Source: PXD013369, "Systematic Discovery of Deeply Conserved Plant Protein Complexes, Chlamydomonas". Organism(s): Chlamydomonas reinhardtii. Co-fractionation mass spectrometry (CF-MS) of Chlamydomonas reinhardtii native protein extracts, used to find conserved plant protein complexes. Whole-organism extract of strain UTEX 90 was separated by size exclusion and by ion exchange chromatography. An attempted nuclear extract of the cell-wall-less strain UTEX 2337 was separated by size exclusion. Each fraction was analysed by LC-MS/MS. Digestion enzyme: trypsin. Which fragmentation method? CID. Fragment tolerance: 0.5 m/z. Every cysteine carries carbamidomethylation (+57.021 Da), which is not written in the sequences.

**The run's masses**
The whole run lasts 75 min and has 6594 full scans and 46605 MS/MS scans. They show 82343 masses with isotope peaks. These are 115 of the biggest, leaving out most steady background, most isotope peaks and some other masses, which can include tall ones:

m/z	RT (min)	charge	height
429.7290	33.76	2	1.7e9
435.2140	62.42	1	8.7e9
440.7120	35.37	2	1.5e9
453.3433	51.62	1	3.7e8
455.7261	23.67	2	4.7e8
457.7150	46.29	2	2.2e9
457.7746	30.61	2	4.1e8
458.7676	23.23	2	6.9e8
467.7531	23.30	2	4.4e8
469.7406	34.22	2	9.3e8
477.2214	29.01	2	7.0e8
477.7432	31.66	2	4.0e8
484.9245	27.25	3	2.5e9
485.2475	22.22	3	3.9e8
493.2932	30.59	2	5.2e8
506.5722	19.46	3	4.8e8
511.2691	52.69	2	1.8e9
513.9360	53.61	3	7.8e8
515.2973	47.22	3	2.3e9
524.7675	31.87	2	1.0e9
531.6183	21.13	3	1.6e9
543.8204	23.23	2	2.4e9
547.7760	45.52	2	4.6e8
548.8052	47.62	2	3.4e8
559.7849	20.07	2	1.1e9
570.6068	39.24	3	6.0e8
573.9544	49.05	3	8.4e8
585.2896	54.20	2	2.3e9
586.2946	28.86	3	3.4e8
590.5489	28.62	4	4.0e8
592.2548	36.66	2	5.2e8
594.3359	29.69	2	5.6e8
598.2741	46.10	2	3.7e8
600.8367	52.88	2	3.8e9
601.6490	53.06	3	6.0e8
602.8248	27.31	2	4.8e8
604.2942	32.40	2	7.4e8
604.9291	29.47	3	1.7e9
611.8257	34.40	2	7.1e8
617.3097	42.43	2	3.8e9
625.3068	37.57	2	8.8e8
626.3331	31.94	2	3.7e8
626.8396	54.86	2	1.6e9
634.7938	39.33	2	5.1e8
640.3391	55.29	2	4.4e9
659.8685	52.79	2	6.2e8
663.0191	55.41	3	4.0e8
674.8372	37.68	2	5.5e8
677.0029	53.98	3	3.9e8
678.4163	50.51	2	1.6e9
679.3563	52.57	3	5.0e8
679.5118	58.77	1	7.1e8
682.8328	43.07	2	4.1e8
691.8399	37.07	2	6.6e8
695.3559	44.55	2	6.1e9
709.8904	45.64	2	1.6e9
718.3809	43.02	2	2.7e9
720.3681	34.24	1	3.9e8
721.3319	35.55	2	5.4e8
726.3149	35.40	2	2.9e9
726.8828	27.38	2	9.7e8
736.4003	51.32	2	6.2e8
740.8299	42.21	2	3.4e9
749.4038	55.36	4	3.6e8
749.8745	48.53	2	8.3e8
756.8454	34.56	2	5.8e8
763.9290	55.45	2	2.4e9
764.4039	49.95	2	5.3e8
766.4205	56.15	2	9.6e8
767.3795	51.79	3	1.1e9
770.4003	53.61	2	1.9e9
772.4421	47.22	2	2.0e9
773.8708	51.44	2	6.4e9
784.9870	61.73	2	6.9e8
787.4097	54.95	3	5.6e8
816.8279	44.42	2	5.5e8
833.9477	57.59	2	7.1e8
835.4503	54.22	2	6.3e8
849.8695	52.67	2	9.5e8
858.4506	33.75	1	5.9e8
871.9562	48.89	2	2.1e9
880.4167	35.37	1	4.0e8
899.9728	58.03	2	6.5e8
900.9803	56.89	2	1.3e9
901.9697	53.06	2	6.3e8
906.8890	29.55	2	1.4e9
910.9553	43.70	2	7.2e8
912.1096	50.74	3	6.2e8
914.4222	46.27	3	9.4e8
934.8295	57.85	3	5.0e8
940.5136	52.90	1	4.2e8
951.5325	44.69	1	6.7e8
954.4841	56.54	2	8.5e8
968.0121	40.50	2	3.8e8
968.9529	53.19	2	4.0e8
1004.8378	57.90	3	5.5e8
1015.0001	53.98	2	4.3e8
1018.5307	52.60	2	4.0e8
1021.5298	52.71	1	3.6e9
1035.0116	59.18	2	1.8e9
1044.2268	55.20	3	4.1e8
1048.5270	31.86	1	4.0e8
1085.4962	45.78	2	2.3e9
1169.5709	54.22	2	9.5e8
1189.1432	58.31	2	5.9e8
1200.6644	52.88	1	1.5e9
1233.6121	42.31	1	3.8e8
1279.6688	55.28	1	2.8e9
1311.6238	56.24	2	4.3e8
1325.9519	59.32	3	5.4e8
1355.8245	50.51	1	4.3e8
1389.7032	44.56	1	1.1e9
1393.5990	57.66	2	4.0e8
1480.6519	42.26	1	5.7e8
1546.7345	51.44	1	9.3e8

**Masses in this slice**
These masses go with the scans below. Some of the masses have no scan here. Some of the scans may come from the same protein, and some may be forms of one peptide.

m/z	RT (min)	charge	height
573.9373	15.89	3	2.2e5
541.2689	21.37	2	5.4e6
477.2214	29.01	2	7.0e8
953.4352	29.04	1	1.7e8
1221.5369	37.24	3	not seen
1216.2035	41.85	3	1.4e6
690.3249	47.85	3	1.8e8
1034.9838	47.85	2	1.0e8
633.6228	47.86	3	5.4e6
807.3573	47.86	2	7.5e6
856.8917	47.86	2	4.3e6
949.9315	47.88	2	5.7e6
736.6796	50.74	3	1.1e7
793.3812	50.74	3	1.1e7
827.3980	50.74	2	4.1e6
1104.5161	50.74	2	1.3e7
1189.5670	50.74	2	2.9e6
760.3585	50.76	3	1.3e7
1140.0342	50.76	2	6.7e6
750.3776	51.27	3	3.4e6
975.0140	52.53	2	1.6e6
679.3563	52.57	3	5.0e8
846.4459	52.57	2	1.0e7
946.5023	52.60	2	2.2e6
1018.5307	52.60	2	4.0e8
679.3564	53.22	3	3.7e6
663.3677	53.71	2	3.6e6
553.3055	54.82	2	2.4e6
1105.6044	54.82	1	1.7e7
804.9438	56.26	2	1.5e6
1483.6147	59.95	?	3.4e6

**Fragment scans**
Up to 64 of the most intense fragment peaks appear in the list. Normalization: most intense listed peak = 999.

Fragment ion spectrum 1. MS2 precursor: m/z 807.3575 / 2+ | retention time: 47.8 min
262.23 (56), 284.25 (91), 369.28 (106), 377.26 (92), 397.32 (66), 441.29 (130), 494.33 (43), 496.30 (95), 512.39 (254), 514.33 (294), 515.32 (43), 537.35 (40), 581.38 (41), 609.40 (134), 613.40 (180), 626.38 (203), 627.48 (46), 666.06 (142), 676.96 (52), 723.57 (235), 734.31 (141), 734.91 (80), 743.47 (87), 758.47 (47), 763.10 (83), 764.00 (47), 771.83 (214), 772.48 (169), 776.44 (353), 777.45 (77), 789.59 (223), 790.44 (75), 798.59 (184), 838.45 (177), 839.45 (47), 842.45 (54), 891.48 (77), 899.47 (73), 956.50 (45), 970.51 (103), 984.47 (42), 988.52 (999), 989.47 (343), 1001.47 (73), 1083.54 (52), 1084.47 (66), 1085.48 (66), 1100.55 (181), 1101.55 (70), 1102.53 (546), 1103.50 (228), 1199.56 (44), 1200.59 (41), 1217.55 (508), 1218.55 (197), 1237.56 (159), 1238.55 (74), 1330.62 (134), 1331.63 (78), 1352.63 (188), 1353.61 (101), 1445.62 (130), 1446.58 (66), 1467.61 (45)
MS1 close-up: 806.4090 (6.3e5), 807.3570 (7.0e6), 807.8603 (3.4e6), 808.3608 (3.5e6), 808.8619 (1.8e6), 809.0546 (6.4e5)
Peak annotations:
262.23	y2
377.26	y3
514.33	y4
613.40	y5
776.44	y6
891.48	y7
988.52	y8
1102.53	y9
1217.55	y10
1330.62	y11
666.06	y11^2+
1445.62	y12
723.57	y12^2+
771.83	y13^2+
284.25	b3
397.32	b4
512.39	b5
626.38	b6
838.45	b8
1001.47	b9
1100.55	b10
1237.56	b11
1352.63	b12
676.96	b12^2+
1467.61	b13
496.30	y4-H2O
758.47	y6-H2O
970.51	y8-H2O
1084.47	y9-H2O
1199.56	y10-H2O
763.10	y13-H2O^2+
494.33	b5-H2O
984.47	b9-NH3
1083.54	b10-NH3
369.28	a4
609.40	b6-NH3 or y10^2+
798.59	p-H2O^2+
515.32	y4 isotope
627.48	b6 isotope
777.45	y6 isotope
839.45	b8 isotope
989.47	y8 isotope
1101.55	b10 isotope
1103.50	y9 isotope
1218.55	y10 isotope
1238.55	b11 isotope
1331.63	y11 isotope
1353.61	b12 isotope
1446.58	y12 isotope
ID: APDIDNPDYVHDDK (0.99)
From: Calreticulin (Q9STD3)

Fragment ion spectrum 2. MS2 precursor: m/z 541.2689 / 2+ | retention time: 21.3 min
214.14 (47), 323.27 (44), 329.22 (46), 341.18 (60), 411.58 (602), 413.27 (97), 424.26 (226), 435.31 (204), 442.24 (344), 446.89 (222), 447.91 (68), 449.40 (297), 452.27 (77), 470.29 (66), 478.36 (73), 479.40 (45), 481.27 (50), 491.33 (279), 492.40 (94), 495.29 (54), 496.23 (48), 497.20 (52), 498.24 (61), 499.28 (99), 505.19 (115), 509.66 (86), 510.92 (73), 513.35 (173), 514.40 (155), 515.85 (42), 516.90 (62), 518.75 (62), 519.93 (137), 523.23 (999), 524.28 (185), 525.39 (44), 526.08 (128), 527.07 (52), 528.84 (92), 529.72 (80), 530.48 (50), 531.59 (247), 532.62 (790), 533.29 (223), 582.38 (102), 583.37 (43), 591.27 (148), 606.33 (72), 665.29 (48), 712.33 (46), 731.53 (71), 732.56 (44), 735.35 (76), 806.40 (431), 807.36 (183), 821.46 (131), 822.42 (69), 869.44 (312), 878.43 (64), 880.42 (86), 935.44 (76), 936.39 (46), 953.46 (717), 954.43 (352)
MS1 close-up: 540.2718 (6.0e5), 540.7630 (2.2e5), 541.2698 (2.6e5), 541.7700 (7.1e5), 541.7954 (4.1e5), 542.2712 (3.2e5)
Peak annotations:
491.33	y4
606.33	y5
735.35	y6
806.40	y7
953.46	y8
591.27	b5
878.43	b7
329.22	b3-H2O
532.62	p-H2O^2+
492.40	y4 isotope
807.36	y7 isotope
954.43	y8 isotope
ID: KFAEDTWGK (0.99)
From: Calreticulin (Q9STD3)

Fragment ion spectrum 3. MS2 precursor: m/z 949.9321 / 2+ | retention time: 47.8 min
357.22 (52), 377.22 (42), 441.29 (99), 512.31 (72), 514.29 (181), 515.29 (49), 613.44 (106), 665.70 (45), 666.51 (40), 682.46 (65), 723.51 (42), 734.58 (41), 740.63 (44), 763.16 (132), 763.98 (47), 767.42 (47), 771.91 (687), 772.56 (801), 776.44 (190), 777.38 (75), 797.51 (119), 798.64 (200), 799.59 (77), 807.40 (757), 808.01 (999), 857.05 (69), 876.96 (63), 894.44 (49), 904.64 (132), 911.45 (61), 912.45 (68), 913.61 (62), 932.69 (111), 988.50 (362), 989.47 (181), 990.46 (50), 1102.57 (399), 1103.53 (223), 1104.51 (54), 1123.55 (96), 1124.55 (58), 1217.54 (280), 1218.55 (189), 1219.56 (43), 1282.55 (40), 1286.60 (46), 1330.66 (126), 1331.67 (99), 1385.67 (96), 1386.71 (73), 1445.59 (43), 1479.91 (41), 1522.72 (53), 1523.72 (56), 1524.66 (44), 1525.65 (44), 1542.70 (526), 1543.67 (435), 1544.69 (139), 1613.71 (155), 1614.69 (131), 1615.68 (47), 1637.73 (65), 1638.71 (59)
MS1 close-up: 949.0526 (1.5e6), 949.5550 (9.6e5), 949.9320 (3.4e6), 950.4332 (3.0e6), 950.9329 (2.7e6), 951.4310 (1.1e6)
Relative to scan 1, the neutral mass is about 285.15 Da heavier. The two peak together, so the shorter may have broken off the longer in the ion source. Shared peaks include scan 1's y6, y8, y9, y10, y11, y12, y12^2+ and y13^2+. Shifted by that mass: that scan's b4 to 682.46 (b6 here), b5 to 797.51 (b7 here), b6 to 911.45 (b8 here), b8 to 1123.55 (b10 here), b9 to 1286.60 (b11 here).
Peak annotations:
377.22	y3
514.29	y4
613.44	y5
776.44	y6
988.50	y8
1102.57	y9
1217.54	y10
1330.66	y11
1445.59	y12
723.51	y12^2+
1542.70	y13
771.91	y13^2+
1613.71	y14
807.40	y14^2+
857.05	y15^2+
357.22	b3
682.46	b6
797.51	b7
911.45	b8
1123.55	b10
1286.60	b11
1385.67	b12
1522.72	b13
1637.73	b14
876.96	b15^2+
763.16	y13-H2O^2+
798.64	y14-H2O^2+
894.44	b8-NH3
515.29	y4 isotope
777.38	y6 isotope
989.47	y8 isotope
1103.53	y9 isotope
1124.55	b10 isotope
1218.55	y10 isotope
1331.67	y11 isotope
1386.71	b12 isotope
1523.72	b13 isotope
1543.67	y13 isotope
1614.69	y14 isotope
1638.71	b14 isotope
ID: WVAPDIDNPDYVHDDK (0.99)
From: Calreticulin (Q9STD3)

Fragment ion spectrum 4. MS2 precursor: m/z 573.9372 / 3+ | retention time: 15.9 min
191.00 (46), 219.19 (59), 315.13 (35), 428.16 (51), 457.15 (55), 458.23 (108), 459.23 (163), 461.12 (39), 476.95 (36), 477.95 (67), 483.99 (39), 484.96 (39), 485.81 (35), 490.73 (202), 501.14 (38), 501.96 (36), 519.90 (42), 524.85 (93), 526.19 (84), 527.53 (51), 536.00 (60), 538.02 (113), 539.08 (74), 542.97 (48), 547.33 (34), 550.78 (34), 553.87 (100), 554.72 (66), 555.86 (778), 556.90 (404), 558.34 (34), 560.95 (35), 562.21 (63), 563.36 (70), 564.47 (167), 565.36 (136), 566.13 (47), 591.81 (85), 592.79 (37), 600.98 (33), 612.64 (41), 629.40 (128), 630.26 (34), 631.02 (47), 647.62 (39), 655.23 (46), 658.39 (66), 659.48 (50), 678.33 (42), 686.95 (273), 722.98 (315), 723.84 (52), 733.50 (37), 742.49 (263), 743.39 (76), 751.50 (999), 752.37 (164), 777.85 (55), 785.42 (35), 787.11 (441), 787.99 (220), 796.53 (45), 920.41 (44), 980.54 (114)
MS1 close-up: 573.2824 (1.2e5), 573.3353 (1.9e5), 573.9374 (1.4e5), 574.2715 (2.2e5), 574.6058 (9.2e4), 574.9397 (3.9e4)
Peak annotations:
785.42	y6
629.40	y10^2+
686.95	y11^2+
458.23	y11^3+
751.50	y12^2+
787.11	y13^2+
219.19	b2
564.47	b5
600.98	b10^2+
658.39	b11^2+
722.98	b12^2+
742.49	y12-H2O^2+
459.23	b8-H2O^2+
591.81	b10-H2O^2+
ID: FAEDTWGKHKDEEK (0.99)
From: Calreticulin (Q9STD3)

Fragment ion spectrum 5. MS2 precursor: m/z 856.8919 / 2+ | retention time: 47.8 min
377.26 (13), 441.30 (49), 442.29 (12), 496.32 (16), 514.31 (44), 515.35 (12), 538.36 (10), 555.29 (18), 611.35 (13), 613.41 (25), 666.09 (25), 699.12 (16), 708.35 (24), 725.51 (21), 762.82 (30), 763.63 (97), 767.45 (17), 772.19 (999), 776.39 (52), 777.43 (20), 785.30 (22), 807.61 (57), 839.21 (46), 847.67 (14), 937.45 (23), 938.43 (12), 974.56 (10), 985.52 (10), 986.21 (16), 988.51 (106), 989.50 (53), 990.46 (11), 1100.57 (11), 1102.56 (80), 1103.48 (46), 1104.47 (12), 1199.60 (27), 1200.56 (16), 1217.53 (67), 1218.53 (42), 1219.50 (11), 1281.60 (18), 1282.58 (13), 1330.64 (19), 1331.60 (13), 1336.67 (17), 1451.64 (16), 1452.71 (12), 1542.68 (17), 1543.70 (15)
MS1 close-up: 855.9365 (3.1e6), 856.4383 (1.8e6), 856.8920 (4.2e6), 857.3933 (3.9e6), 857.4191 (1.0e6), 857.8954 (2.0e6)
Relative to scan 1, the neutral mass is about 99.07 Da heavier. The two peak together, so the shorter may have broken off the longer in the ion source. The peaks in common include scan 1's y4, y5, y6, y8, y9, y10, y11^2+ and y13^2+. Moved by the same mass: scan 1's b6 to 725.51 (b7 here), b8 to 937.45 (b9 here), b9 to 1100.57 (b10 here), b11 to 1336.67 (b12 here).
Peak annotations:
377.26	y3
514.31	y4
613.41	y5
776.39	y6
988.51	y8
1102.56	y9
1217.53	y10
666.09	y11^2+
772.19	y13^2+
807.61	y14^2+
725.51	b7
937.45	b9
1100.57	b10
1336.67	b12
762.82	y13-H2O^2+
708.35	b7-NH3
515.35	y4 isotope
777.43	y6 isotope
938.43	b9 isotope
989.50	y8 isotope
1103.48	y9 isotope
1218.53	y10 isotope
ID: VAPDIDNPDYVHDDK (0.99)
From: Calreticulin (Q9STD3)

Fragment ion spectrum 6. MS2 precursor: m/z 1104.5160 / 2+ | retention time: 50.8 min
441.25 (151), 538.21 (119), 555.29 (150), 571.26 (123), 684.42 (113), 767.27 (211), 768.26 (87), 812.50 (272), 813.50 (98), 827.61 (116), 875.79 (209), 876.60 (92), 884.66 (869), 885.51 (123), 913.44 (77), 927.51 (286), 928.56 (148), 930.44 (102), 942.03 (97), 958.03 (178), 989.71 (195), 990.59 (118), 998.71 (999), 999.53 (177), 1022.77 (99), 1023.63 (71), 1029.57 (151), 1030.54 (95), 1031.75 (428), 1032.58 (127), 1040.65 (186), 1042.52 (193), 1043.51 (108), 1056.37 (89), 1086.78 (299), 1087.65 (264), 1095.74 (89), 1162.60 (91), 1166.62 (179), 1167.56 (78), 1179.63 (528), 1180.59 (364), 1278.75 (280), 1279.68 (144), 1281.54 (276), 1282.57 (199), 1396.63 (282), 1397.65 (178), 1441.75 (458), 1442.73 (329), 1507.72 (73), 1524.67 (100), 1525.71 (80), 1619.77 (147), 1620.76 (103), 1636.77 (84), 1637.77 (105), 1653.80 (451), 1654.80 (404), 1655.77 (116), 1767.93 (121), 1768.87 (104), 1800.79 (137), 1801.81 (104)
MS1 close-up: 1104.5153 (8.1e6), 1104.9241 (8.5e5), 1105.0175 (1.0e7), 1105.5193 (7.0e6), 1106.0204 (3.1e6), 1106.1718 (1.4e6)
Peak annotations:
571.26	y4
684.42	y5
812.50	y6
927.51	y7
1042.52	y8
1179.63	y9
1278.75	y10
1441.75	y11
1653.80	y13
827.61	y13^2+
1767.93	y14
884.66	y14^2+
942.03	y15^2+
998.71	y16^2+
441.25	b4
555.29	b5
767.27	b7
930.44	b8
1029.57	b9
1166.62	b10
1281.54	b11
1396.63	b12
1524.67	b13
1637.77	b14
1800.79	b15
958.03	b16^2+
1031.75	b17^2+
1162.60	y9-NH3
1636.77	y13-NH3
538.21	b5-NH3
913.44	b8-NH3
1507.72	b13-NH3
1619.77	b14-H2O
1095.74	p-H2O^2+
768.26	b7 isotope
813.50	y6 isotope
928.56	y7 isotope
1030.54	b9 isotope
1043.51	y8 isotope
1167.56	b10 isotope
1180.59	y9 isotope
1279.68	y10 isotope
1282.57	b11 isotope
1397.65	b12 isotope
1442.73	y11 isotope
1525.71	b13 isotope
1654.80	y13 isotope
1768.87	y14 isotope
1801.81	b15 isotope
ID: PDIDNPDYVHDDKLYNFK (0.99)
From: Calreticulin (Q9STD3)

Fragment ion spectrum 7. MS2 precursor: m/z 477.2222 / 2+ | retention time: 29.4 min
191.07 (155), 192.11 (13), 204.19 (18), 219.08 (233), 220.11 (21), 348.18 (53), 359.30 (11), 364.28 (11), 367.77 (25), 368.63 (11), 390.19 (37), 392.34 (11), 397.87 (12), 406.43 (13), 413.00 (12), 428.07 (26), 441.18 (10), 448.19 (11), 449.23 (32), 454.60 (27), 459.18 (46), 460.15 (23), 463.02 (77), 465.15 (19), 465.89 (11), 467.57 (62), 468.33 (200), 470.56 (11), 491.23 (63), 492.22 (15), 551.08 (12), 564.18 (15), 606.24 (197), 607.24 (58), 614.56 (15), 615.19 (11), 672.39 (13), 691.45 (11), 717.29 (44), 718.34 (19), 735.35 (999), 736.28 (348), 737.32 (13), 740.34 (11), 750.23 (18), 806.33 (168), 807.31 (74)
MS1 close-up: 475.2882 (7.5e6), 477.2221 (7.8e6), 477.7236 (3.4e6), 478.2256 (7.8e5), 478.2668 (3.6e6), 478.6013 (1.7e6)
Relative to scan 2, the neutral mass is about 128.09 Da lighter. The peaks in common include scan 2's y4, y5, y6 and y7. Shifted by that mass: that scan's b5 to 463.02 (b4 here).
Peak annotations:
390.19	y3
491.23	y4
606.24	y5
735.35	y6
806.33	y7
219.08	b2
348.18	b3
463.02	b4
807.31	b7
717.29	y6-H2O
191.07	a2
468.33	p-H2O^2+
492.22	y4 isotope
607.24	y5 isotope
736.28	y6 isotope
ID: FAEDTWGK (0.99)
From: Calreticulin (Q9STD3)

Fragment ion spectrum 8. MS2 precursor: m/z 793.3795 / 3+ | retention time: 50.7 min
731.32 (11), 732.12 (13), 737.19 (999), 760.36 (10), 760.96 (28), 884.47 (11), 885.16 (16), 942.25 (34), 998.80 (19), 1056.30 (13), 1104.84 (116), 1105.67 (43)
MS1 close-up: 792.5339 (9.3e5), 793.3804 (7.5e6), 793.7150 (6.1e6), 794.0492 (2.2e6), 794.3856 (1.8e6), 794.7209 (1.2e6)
Peak annotations:
942.25	y15^2+
1104.84	y18^2+
ID: VAPDIDNPDYVHDDKLYNFK (0.90)
From: Calreticulin (Q9STD3)

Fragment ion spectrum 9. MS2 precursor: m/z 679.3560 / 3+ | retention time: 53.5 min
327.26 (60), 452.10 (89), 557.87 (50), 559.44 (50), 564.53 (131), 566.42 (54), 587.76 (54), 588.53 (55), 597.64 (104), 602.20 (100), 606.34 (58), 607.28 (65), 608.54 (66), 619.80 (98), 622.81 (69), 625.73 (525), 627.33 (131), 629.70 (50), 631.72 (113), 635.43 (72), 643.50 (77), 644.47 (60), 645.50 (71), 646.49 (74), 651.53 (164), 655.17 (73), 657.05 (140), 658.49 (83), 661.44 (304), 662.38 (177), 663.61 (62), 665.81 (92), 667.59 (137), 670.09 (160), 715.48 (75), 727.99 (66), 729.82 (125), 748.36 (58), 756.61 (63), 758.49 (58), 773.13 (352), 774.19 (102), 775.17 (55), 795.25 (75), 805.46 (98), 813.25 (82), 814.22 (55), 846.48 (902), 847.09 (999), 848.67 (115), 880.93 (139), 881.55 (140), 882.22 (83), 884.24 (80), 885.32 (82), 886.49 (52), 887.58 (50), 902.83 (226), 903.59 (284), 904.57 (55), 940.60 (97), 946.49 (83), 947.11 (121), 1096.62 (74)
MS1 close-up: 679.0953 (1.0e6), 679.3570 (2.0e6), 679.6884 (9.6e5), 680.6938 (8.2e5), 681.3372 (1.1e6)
Peak annotations:
602.20	y11^2+
658.49	y12^2+
715.48	y13^2+
773.13	y14^2+
846.48	y15^2+
902.83	y16^2+
946.49	y17^2+
607.28	b6
881.55	b17^2+
327.26	b4-H2O
631.72	b12^2+ or y17^3+
ID: SGSIFDNILVTDDLEAAKK (0.99)
From: Calreticulin (Q9STD3)

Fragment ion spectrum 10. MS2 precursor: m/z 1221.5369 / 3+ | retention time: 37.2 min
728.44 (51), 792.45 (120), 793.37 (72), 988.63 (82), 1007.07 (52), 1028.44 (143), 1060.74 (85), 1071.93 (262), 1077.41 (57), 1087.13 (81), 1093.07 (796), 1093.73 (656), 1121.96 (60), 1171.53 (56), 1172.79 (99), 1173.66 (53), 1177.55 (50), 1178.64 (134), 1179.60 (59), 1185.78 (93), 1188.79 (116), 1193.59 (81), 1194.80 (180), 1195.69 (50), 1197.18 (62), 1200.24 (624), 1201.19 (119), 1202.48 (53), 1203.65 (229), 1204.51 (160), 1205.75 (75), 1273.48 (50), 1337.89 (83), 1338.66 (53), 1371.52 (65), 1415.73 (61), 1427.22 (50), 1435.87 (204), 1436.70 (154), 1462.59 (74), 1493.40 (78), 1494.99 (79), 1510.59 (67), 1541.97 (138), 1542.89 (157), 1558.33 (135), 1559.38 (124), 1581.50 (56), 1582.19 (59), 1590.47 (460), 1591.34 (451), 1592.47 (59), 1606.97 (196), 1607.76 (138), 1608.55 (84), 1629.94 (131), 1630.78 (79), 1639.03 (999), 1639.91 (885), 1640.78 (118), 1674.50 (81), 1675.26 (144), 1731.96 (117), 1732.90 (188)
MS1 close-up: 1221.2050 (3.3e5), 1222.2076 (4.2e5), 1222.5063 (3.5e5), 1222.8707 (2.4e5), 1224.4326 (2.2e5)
Peak annotations:
792.45	y8
1178.64	y11
1337.89	y24^2+
1493.40	y27^2+
1541.97	y28^2+
1590.47	y29^2+
1060.74	y29^3+
1639.03	y30^2+
1093.07	y30^3+
1674.50	y31^2+
1731.96	y32^2+
988.63	b10
1188.79	b12
1172.79	b33^3+
1171.53	b12-NH3
1028.44	y28^3+ or y18-H2O^2+
1435.87	b26^2+ or y26-H2O^2+
1629.94	b30^2+ or y30-H2O^2+
1179.60	y11 isotope
ID: AKDAPPPPVDAEAAEEEDDEYEDKEEPSGM[+15.9949]GSIK selected as M+1 (0.90)
From: Calreticulin (Q9STD3)

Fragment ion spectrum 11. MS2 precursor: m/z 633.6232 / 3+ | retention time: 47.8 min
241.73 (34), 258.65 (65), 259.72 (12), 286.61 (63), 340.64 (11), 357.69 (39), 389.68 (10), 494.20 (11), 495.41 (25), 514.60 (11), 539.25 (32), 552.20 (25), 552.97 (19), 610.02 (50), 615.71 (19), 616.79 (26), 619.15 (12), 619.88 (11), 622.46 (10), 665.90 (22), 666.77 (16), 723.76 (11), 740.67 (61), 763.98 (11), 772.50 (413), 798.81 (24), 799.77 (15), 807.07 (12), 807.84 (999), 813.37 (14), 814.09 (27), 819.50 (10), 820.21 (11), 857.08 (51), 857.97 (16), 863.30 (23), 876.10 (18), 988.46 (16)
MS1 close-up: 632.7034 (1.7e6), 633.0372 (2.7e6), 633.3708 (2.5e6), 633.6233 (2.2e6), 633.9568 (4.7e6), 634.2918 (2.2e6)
Peak annotations:
552.20	y9^2+
807.84	y14^2+
286.61	b2
357.69	b3
798.81	y14-H2O^2+
ID: WVAPDIDNPDYVHDDK (0.90)
From: Calreticulin (Q9STD3)

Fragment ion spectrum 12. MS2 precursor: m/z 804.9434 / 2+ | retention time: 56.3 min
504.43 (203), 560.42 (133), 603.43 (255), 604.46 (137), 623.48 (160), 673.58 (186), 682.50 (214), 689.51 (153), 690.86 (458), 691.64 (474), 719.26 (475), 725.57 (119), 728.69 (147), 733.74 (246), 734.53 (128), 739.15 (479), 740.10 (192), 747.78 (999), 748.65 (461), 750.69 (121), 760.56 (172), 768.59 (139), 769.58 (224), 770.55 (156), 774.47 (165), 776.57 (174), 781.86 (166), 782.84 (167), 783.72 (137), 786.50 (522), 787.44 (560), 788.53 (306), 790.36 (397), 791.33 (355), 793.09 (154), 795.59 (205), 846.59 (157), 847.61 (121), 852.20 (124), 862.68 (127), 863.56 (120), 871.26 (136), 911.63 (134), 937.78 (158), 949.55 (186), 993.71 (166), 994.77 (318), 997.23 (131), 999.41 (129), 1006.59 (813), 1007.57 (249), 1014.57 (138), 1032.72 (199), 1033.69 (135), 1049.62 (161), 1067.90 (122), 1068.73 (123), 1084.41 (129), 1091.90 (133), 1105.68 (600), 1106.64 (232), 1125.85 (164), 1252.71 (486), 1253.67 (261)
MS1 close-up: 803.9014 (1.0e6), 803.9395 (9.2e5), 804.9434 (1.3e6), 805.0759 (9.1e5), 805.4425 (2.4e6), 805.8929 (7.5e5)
Peak annotations:
560.42	y4
949.55	y7
1006.59	y8
1105.68	y9
1252.71	y10
690.86	y11^2+
747.78	y12^2+
504.43	b4
603.43	b5
1049.62	b9
1007.57	y8 isotope
1106.64	y9 isotope
1253.67	y10 isotope
ID: DLKFVGFELWQVK (0.99)
From: Calreticulin (Q9STD3)

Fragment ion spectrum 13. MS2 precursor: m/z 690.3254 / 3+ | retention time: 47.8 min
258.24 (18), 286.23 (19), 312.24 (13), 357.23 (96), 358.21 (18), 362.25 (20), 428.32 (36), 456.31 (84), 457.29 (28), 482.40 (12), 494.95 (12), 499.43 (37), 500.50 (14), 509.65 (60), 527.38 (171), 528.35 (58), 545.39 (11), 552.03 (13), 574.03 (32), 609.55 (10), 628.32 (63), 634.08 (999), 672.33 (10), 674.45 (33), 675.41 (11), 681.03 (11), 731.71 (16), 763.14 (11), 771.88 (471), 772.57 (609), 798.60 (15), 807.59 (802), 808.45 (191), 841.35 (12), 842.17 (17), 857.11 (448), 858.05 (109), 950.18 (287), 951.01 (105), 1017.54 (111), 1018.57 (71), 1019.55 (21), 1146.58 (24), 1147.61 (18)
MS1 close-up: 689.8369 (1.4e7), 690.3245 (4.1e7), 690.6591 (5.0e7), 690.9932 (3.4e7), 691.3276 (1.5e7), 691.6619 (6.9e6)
Compared with scan 3, this peptide measures about 170.10 Da heavier. Recurring here: that scan's y13^2+, y14^2+ and y15^2+. Moved by the same mass: that scan's b3 to 527.38 (b5 here).
Peak annotations:
771.88	y13^2+
807.59	y14^2+
857.11	y15^2+
950.18	y16^2+
634.08	y16^3+
357.23	b3
456.31	b4
527.38	b5
428.32	a4
499.43	a5
358.21	b3 isotope
457.29	b4 isotope
528.35	b5 isotope
ID: GIWVAPDIDNPDYVHDDK (0.90)
From: Calreticulin (Q9STD3)

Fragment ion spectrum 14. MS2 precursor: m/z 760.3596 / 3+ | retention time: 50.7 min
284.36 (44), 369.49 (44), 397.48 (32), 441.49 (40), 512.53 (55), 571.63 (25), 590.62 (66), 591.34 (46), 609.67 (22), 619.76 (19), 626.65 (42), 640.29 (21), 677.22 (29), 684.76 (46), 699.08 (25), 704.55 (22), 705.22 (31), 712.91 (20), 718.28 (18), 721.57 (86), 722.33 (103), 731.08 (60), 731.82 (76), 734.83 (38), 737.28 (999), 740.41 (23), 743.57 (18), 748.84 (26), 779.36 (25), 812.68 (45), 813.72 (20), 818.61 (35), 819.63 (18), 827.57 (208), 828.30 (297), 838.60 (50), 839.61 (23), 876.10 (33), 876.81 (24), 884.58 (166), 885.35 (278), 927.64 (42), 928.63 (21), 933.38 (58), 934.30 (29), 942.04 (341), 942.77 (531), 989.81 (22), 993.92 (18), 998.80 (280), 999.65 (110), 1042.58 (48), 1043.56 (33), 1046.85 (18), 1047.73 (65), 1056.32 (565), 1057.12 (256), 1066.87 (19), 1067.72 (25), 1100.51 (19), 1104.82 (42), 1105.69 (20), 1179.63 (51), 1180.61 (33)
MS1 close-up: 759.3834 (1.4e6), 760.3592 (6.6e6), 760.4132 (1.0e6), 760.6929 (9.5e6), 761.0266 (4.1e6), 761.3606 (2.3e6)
Compared with scan 6, this peptide measures about 71.04 Da heavier. The two peak together, so the shorter may have broken off the longer in the ion source. The peaks in common include scan 6's y6, y7, y8, y9, y13^2+, y14^2+, y15^2+ and y16^2+. Moved by the same mass: scan 6's b4 to 512.53 (b5 here), b5 to 626.65 (b6 here), b7 to 838.60 (b8 here).
Peak annotations:
571.63	y4
684.76	y5
812.68	y6
927.64	y7
1042.58	y8
1179.63	y9
640.29	y10^2+
721.57	y11^2+
779.36	y12^2+
827.57	y13^2+
884.58	y14^2+
942.04	y15^2+
998.80	y16^2+
1056.32	y17^2+
1104.82	y18^2+
284.36	b3
397.48	b4
512.53	b5
626.65	b6
838.60	b8
677.22	b12^2+
813.72	y6 isotope
839.61	b8 isotope
928.63	y7 isotope
1043.56	y8 isotope
1180.61	y9 isotope
ID: APDIDNPDYVHDDKLYNFK (0.99)
From: Calreticulin (Q9STD3)

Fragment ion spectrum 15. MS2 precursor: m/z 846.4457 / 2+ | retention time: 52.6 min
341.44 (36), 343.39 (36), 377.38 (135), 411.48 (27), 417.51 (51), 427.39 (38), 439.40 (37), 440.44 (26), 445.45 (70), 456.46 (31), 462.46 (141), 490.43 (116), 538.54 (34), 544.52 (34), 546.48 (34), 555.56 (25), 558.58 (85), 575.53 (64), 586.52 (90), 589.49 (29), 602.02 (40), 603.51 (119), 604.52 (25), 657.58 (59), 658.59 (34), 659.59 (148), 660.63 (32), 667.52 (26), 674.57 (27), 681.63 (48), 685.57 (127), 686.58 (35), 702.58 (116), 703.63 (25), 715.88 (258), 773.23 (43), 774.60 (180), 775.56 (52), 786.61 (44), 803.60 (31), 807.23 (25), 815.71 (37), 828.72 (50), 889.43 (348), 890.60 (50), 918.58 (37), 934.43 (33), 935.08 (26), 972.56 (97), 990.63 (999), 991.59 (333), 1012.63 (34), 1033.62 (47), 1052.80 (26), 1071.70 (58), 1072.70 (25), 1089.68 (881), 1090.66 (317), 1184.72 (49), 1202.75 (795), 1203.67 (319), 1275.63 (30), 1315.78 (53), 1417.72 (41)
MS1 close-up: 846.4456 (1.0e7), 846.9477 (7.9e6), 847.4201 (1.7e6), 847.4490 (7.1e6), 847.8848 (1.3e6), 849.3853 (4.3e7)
Relative to scan 9, this peptide measures about 344.17 Da lighter. Shared peaks include scan 9's y11^2+, y13^2+ and y14^2+.
Peak annotations:
417.51	y4
546.48	y5
659.59	y6
774.60	y7
889.43	y8
445.45	y8^2+
990.63	y9
1089.68	y10
1202.75	y11
602.02	y11^2+
715.88	y13^2+
773.23	y14^2+
377.38	b3
490.43	b4
603.51	b5
702.58	b6
803.60	b7
918.58	b8
1033.62	b9
1275.63	b11
1417.72	b13
972.56	y9-H2O
1071.70	y10-H2O
1184.72	y11-H2O
586.52	b5-NH3
685.57	b6-NH3
786.61	b7-NH3
462.46	a4
575.53	a5
674.57	a6
604.52	b5 isotope
660.63	y6 isotope
686.58	b6-NH3 isotope
703.63	b6 isotope
991.59	y9 isotope
1090.66	y10 isotope
1203.67	y11 isotope
ID: FDNILVTDDLEAAKK (0.99)
From: Calreticulin (Q9STD3)

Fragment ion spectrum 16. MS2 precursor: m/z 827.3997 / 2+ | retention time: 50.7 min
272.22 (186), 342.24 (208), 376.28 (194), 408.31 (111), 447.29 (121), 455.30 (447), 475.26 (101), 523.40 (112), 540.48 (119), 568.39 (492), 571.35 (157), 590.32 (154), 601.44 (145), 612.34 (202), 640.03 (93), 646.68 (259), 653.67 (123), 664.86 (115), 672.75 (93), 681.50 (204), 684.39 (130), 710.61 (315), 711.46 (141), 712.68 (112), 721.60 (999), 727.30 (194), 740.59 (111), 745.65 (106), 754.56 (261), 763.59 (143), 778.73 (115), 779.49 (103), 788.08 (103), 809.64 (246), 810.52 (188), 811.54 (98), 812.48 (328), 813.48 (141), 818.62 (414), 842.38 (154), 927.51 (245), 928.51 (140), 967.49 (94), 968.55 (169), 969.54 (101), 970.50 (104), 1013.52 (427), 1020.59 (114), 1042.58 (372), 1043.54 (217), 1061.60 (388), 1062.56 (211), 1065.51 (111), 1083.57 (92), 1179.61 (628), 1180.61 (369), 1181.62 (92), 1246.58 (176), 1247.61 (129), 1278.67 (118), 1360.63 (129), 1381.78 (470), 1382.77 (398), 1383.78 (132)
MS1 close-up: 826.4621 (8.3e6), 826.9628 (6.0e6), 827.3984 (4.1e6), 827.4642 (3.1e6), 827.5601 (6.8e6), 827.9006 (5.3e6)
Compared with scan 6, the neutral mass is about 554.23 Da lighter. The two peak together, so the shorter may have broken off the longer in the ion source. Shared peaks include scan 6's y4, y5, y6, y7, y8, y9 and y10. Moved by the same mass: that scan's b8 to 376.28 (b3 here), b9 to 475.26 (b4 here), b10 to 612.34 (b5 here), b11 to 727.30 (b6 here), b12 to 842.38 (b7 here).
Peak annotations:
408.31	y3
571.35	y4
684.39	y5
812.48	y6
927.51	y7
1042.58	y8
1179.61	y9
590.32	y9^2+
1278.67	y10
640.03	y10^2+
721.60	y11^2+
376.28	b3
475.26	b4
612.34	b5
727.30	b6
842.38	b7
970.50	b8
1083.57	b9
1246.58	b10
1360.63	b11
754.56	b12^2+
455.30	y7-H2O^2+
1065.51	b9-H2O
447.29	a4
818.62	p-H2O^2+
813.48	y6 isotope
928.51	y7 isotope
1043.54	y8 isotope
1180.61	y9 isotope
1247.61	b10 isotope
ID: PDYVHDDKLYNFK (0.99)
From: Calreticulin (Q9STD3)

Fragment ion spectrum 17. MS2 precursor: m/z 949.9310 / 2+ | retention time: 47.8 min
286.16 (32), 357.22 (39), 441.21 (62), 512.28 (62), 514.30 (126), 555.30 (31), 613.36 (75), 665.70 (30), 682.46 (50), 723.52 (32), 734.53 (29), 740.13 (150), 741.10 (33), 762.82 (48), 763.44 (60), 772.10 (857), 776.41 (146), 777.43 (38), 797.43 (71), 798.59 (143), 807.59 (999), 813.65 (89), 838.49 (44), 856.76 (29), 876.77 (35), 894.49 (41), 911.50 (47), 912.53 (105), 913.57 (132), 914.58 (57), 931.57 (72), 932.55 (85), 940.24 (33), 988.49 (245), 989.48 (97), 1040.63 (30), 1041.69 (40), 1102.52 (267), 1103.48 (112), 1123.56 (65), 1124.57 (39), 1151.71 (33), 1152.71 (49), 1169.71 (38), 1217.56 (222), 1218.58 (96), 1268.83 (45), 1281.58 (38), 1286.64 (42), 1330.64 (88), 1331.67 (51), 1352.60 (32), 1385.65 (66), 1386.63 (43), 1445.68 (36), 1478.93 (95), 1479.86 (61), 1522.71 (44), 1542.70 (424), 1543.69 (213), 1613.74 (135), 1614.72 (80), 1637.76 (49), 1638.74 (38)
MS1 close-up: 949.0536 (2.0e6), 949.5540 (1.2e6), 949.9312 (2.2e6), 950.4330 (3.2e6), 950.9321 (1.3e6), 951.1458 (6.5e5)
Same neutral mass as scan 11, in a different charge state and at about the same time. Shared peaks include that scan's b2, b3 and y14^2+.
Peak annotations:
514.30	y4
613.36	y5
776.41	y6
988.49	y8
1102.52	y9
1217.56	y10
1330.64	y11
1445.68	y12
723.52	y12^2+
1542.70	y13
772.10	y13^2+
1613.74	y14
807.59	y14^2+
286.16	b2
357.22	b3
682.46	b6
797.43	b7
911.50	b8
1123.56	b10
1286.64	b11
1385.65	b12
1522.71	b13
1637.76	b14
798.59	y14-H2O^2+
894.49	b8-NH3
777.43	y6 isotope
989.48	y8 isotope
1103.48	y9 isotope
1124.57	b10 isotope
1218.58	y10 isotope
1331.67	y11 isotope
1386.63	b12 isotope
1543.69	y13 isotope
1614.72	y14 isotope
1638.74	b14 isotope
ID: WVAPDIDNPDYVHDDK (0.99)
From: Calreticulin (Q9STD3)

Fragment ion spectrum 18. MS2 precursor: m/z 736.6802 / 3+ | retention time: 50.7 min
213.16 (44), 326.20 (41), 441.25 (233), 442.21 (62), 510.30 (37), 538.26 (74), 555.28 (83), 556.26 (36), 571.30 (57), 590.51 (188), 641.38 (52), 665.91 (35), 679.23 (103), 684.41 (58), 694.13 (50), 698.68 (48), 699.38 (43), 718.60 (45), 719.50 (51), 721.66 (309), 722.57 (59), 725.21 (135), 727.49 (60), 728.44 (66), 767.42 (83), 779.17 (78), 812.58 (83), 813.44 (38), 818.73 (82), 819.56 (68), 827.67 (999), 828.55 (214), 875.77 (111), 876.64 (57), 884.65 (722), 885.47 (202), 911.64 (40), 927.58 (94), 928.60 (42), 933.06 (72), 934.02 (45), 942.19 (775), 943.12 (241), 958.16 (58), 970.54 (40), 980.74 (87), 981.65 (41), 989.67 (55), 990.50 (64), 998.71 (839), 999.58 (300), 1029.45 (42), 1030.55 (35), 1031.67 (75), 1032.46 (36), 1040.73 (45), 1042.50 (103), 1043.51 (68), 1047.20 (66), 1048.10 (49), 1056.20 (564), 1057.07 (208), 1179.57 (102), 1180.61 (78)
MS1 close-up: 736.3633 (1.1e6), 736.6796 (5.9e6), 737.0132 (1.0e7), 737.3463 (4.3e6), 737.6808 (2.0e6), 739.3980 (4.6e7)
The same neutral mass as scan 6, at another charge and at about the same time. Shared peaks include scan 6's y6, y7, y8, y9, y13^2+, y14^2+, y15^2+ and y16^2+.
Peak annotations:
571.30	y4
684.41	y5
812.58	y6
927.58	y7
1042.50	y8
1179.57	y9
590.51	y9^2+
721.66	y11^2+
779.17	y12^2+
827.67	y13^2+
884.65	y14^2+
942.19	y15^2+
998.71	y16^2+
1056.20	y17^2+
213.16	b2
326.20	b3
441.25	b4
555.28	b5
767.42	b7
1029.45	b9
641.38	b11^2+
958.16	b16^2+
1031.67	b17^2+
538.26	b5-NH3
875.77	y14-H2O^2+ or y14-NH3^2+
442.21	b4 isotope
556.26	b5 isotope
813.44	y6 isotope
928.60	y7 isotope
1030.55	b9 isotope
1043.51	y8 isotope
1180.61	y9 isotope
ID: PDIDNPDYVHDDKLYNFK (0.99)
From: Calreticulin (Q9STD3)

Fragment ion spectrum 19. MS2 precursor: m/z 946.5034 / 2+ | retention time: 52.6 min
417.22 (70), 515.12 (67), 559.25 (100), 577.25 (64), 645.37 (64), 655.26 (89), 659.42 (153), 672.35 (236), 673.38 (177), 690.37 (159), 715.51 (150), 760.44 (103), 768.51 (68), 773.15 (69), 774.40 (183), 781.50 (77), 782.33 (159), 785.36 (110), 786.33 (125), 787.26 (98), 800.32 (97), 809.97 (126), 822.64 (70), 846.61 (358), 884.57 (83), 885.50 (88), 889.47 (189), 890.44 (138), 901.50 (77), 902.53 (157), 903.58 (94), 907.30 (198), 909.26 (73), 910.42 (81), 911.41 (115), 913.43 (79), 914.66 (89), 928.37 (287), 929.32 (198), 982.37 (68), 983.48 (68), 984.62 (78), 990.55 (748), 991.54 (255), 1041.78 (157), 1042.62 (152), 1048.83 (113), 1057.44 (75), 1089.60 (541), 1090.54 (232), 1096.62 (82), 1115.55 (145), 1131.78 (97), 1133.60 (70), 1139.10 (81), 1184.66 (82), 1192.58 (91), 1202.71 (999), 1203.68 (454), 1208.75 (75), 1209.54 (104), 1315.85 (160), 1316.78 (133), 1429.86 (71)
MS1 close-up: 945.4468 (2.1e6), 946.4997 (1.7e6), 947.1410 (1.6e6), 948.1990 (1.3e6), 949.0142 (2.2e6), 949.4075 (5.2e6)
Against scan 9, this peptide measures about 144.05 Da lighter. Recurring here: scan 9's y13^2+, y14^2+ and y15^2+.
Peak annotations:
417.22	y4
659.42	y6
774.40	y7
889.47	y8
990.55	y9
1089.60	y10
1202.71	y11
1315.85	y12
1429.86	y13
715.51	y13^2+
773.15	y14^2+
846.61	y15^2+
577.25	b5
690.37	b6
902.53	b8
1184.66	y11-H2O
559.25	b5-H2O
672.35	b6-H2O
785.36	b7-H2O
884.57	b8-H2O
885.50	b8-NH3
890.44	y8 isotope
903.58	b8 isotope
991.54	y9 isotope
1090.54	y10 isotope
1203.68	y11 isotope
1316.78	y12 isotope
ID: SIFDNILVTDDLEAAKK (0.99)
From: Calreticulin (Q9STD3)

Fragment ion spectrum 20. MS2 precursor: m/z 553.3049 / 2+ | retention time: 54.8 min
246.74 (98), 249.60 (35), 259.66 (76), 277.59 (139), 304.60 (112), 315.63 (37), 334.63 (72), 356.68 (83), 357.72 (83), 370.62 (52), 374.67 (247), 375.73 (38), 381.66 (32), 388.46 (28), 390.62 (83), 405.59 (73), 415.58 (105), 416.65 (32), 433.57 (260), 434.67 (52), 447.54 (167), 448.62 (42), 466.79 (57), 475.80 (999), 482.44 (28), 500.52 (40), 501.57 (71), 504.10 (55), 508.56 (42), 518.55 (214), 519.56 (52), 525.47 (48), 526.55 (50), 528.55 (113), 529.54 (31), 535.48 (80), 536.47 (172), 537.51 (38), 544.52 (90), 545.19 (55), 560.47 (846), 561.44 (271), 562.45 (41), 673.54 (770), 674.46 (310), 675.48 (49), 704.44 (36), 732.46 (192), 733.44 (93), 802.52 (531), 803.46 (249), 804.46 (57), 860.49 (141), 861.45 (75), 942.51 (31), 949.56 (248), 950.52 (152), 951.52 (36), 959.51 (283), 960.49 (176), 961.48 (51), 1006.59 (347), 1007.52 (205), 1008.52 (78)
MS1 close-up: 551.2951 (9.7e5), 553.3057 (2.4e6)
Relative to scan 12, this peptide measures about 503.28 Da lighter. Shared peaks include that scan's y4, y7 and y8.
Peak annotations:
560.47	y4
673.54	y5
802.52	y6
949.56	y7
1006.59	y8
732.46	b6
860.49	b7
959.51	b8
942.51	b8-NH3
704.44	a6
544.52	p-H2O^2+
561.44	y4 isotope
674.46	y5 isotope
733.44	b6 isotope
803.46	y6 isotope
861.45	b7 isotope
950.52	y7 isotope
960.49	b8 isotope
1007.52	y8 isotope
ID: VGFELWQVK (0.99)
From: Calreticulin (Q9STD3)

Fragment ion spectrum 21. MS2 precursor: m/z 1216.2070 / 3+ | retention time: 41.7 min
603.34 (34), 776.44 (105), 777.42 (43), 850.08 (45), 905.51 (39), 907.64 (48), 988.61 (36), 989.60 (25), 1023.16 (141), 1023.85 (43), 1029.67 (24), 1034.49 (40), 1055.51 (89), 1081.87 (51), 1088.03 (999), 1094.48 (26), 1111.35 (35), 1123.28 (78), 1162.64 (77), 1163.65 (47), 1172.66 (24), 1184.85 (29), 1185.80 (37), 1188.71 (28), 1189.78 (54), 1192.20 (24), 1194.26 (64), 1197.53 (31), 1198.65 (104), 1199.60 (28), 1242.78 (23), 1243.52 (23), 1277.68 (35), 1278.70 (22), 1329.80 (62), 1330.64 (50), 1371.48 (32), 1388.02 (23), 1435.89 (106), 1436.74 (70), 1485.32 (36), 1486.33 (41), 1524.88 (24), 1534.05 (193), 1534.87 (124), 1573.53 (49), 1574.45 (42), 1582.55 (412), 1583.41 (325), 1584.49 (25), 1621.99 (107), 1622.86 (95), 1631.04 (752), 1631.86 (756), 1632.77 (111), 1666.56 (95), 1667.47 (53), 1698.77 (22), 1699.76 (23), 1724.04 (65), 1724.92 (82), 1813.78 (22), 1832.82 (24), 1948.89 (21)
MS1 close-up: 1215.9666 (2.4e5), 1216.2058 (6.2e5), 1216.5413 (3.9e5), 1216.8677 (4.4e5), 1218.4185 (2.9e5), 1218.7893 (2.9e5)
Peak annotations:
776.44	y8
905.51	y9
1034.49	y10
1162.64	y11
1277.68	y12
1698.77	y15
1813.78	y16
1029.67	y18^2+
1194.26	y21^2+
1329.80	y24^2+
1485.32	y27^2+
1534.05	y28^2+
1023.16	y28^3+
1582.55	y29^2+
1055.51	y29^3+
1631.04	y30^2+
1666.56	y31^2+
1724.04	y32^2+
988.61	b10
1188.71	b12
1832.82	b18
1435.89	b26^2+
1621.99	b30^2+ or y30-H2O^2+
777.42	y8 isotope
989.60	b10 isotope
1163.65	y11 isotope
1278.70	y12 isotope
ID: AKDAPPPPVDAEAAEEEDDEYEDKEEPSGMGSIK selected as M+1 (0.99)
From: Calreticulin (Q9STD3)

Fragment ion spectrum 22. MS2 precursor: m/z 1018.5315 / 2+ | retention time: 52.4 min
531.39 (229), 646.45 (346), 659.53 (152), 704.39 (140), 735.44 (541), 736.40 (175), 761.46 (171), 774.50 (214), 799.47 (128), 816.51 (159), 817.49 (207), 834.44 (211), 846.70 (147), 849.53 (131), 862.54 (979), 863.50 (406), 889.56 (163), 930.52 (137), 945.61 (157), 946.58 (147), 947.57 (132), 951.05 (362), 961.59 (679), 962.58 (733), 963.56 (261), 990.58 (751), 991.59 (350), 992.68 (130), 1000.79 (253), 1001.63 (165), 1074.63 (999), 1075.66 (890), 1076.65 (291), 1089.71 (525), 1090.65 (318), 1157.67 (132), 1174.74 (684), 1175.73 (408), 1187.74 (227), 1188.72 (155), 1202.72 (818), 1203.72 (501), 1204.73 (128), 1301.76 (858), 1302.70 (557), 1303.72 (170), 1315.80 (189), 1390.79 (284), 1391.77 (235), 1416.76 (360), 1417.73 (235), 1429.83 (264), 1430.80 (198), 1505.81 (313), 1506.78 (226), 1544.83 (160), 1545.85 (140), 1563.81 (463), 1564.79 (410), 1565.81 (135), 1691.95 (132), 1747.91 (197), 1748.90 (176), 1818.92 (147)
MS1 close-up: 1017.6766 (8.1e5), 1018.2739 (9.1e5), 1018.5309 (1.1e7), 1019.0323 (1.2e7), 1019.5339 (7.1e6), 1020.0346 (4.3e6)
Against scan 19, the neutral mass is about 144.06 Da heavier. The two peak together, so the shorter may have broken off the longer in the ion source. Shared peaks include that scan's y7, y8, y9, y10, y11, y12, y13 and y15^2+. Shifted by that mass: scan 19's b6 to 834.44 (b8 here).
Peak annotations:
659.53	y6
774.50	y7
889.56	y8
990.58	y9
1089.71	y10
1202.72	y11
1315.80	y12
1429.83	y13
1544.83	y14
1691.95	y15
846.70	y15^2+
834.44	b8
945.61	b18^2+
704.39	b7-NH3
816.51	b8-H2O
817.49	b8-NH3
930.52	b9-NH3
991.59	y9 isotope
1090.65	y10 isotope
1203.72	y11 isotope
1430.80	y13 isotope
1545.85	y14 isotope
ID: SGSIFDNILVTDDLEAAKK (0.99)
From: Calreticulin (Q9STD3)

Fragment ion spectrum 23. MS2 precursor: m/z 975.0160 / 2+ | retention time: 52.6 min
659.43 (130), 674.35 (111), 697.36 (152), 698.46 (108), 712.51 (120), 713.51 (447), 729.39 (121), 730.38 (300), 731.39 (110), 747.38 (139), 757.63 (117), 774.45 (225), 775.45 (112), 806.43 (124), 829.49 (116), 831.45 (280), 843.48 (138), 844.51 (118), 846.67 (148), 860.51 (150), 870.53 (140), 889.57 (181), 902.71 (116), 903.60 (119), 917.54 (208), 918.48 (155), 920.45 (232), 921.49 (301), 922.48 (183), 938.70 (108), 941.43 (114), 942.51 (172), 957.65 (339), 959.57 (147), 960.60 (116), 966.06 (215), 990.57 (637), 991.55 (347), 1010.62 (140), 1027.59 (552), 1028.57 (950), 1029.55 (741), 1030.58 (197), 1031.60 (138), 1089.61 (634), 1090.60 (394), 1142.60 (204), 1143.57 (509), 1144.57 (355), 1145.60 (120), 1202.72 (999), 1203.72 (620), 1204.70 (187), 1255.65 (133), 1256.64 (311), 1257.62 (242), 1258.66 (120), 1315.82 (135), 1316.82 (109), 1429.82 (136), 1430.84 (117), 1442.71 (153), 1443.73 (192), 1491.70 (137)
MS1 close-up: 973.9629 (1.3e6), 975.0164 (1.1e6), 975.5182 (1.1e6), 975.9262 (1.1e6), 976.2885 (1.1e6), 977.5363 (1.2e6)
Against scan 19, this peptide measures about 57.03 Da heavier. Shared peaks include that scan's y7, y8, y9, y10, y11, y12, y13 and y15^2+. Moved by the same mass: scan 19's b6 to 747.38 (b7 here), b8 to 959.57 (b9 here).
Peak annotations:
659.43	y6
774.45	y7
889.57	y8
990.57	y9
1089.61	y10
1202.72	y11
1315.82	y12
1429.82	y13
846.67	y15^2+
747.38	b7
860.51	b8
959.57	b9
729.39	b7-H2O
730.38	b7-NH3
843.48	b8-NH3
942.51	b9-NH3
966.06	p-H2O^2+
731.39	b7-NH3 isotope
775.45	y7 isotope
991.55	y9 isotope
1090.60	y10 isotope
1203.72	y11 isotope
1316.82	y12 isotope
1430.84	y13 isotope
ID: GSIFDNILVTDDLEAAKK (0.99)
From: Calreticulin (Q9STD3)

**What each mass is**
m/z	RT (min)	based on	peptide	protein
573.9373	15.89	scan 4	FAEDTWGKHKDEEK	Calreticulin (Q9STD3)
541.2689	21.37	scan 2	KFAEDTWGK	Calreticulin (Q9STD3)
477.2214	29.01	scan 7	FAEDTWGK	Calreticulin (Q9STD3)
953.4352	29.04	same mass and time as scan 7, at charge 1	FAEDTWGK	Calreticulin (Q9STD3)
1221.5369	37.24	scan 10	AKDAPPPPVDAEAAEEEDDEYEDKEEPSGM[+15.9949]GSIK selected as M+1	Calreticulin (Q9STD3)
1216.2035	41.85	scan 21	AKDAPPPPVDAEAAEEEDDEYEDKEEPSGMGSIK selected as M+1	Calreticulin (Q9STD3)
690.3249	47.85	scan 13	GIWVAPDIDNPDYVHDDK	Calreticulin (Q9STD3)
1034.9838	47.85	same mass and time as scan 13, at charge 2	GIWVAPDIDNPDYVHDDK	Calreticulin (Q9STD3)
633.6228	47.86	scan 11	WVAPDIDNPDYVHDDK	Calreticulin (Q9STD3)
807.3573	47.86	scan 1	APDIDNPDYVHDDK	Calreticulin (Q9STD3)
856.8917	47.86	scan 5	VAPDIDNPDYVHDDK	Calreticulin (Q9STD3)
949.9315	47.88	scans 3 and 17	WVAPDIDNPDYVHDDK	Calreticulin (Q9STD3)
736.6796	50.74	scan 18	PDIDNPDYVHDDKLYNFK	Calreticulin (Q9STD3)
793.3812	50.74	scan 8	VAPDIDNPDYVHDDKLYNFK	Calreticulin (Q9STD3)
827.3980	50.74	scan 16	PDYVHDDKLYNFK	Calreticulin (Q9STD3)
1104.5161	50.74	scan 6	PDIDNPDYVHDDKLYNFK	Calreticulin (Q9STD3)
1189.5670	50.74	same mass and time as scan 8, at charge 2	VAPDIDNPDYVHDDKLYNFK	Calreticulin (Q9STD3)
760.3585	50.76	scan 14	APDIDNPDYVHDDKLYNFK	Calreticulin (Q9STD3)
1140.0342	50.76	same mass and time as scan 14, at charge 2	APDIDNPDYVHDDKLYNFK	Calreticulin (Q9STD3)
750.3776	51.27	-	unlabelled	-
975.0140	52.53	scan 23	GSIFDNILVTDDLEAAKK	Calreticulin (Q9STD3)
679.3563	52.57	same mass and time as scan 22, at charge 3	SGSIFDNILVTDDLEAAKK	Calreticulin (Q9STD3)
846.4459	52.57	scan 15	FDNILVTDDLEAAKK	Calreticulin (Q9STD3)
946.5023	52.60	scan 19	SIFDNILVTDDLEAAKK	Calreticulin (Q9STD3)
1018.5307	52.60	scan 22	SGSIFDNILVTDDLEAAKK	Calreticulin (Q9STD3)
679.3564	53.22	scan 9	SGSIFDNILVTDDLEAAKK	Calreticulin (Q9STD3)
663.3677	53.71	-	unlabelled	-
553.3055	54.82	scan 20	VGFELWQVK	Calreticulin (Q9STD3)
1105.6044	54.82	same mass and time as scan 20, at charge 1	VGFELWQVK	Calreticulin (Q9STD3)
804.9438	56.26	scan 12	DLKFVGFELWQVK	Calreticulin (Q9STD3)
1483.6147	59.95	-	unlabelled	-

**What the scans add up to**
- Scans 1, 2, 3, 4, 5, 6, 7, 8, 9, 10, 11, 12, 13, 14, 15, 16, 17, 18, 19, 20, 21, 22 and 23: 18 peptides of Calreticulin (Q9STD3). These scans cover residues 291-359 and 374-407 of its 420 residues.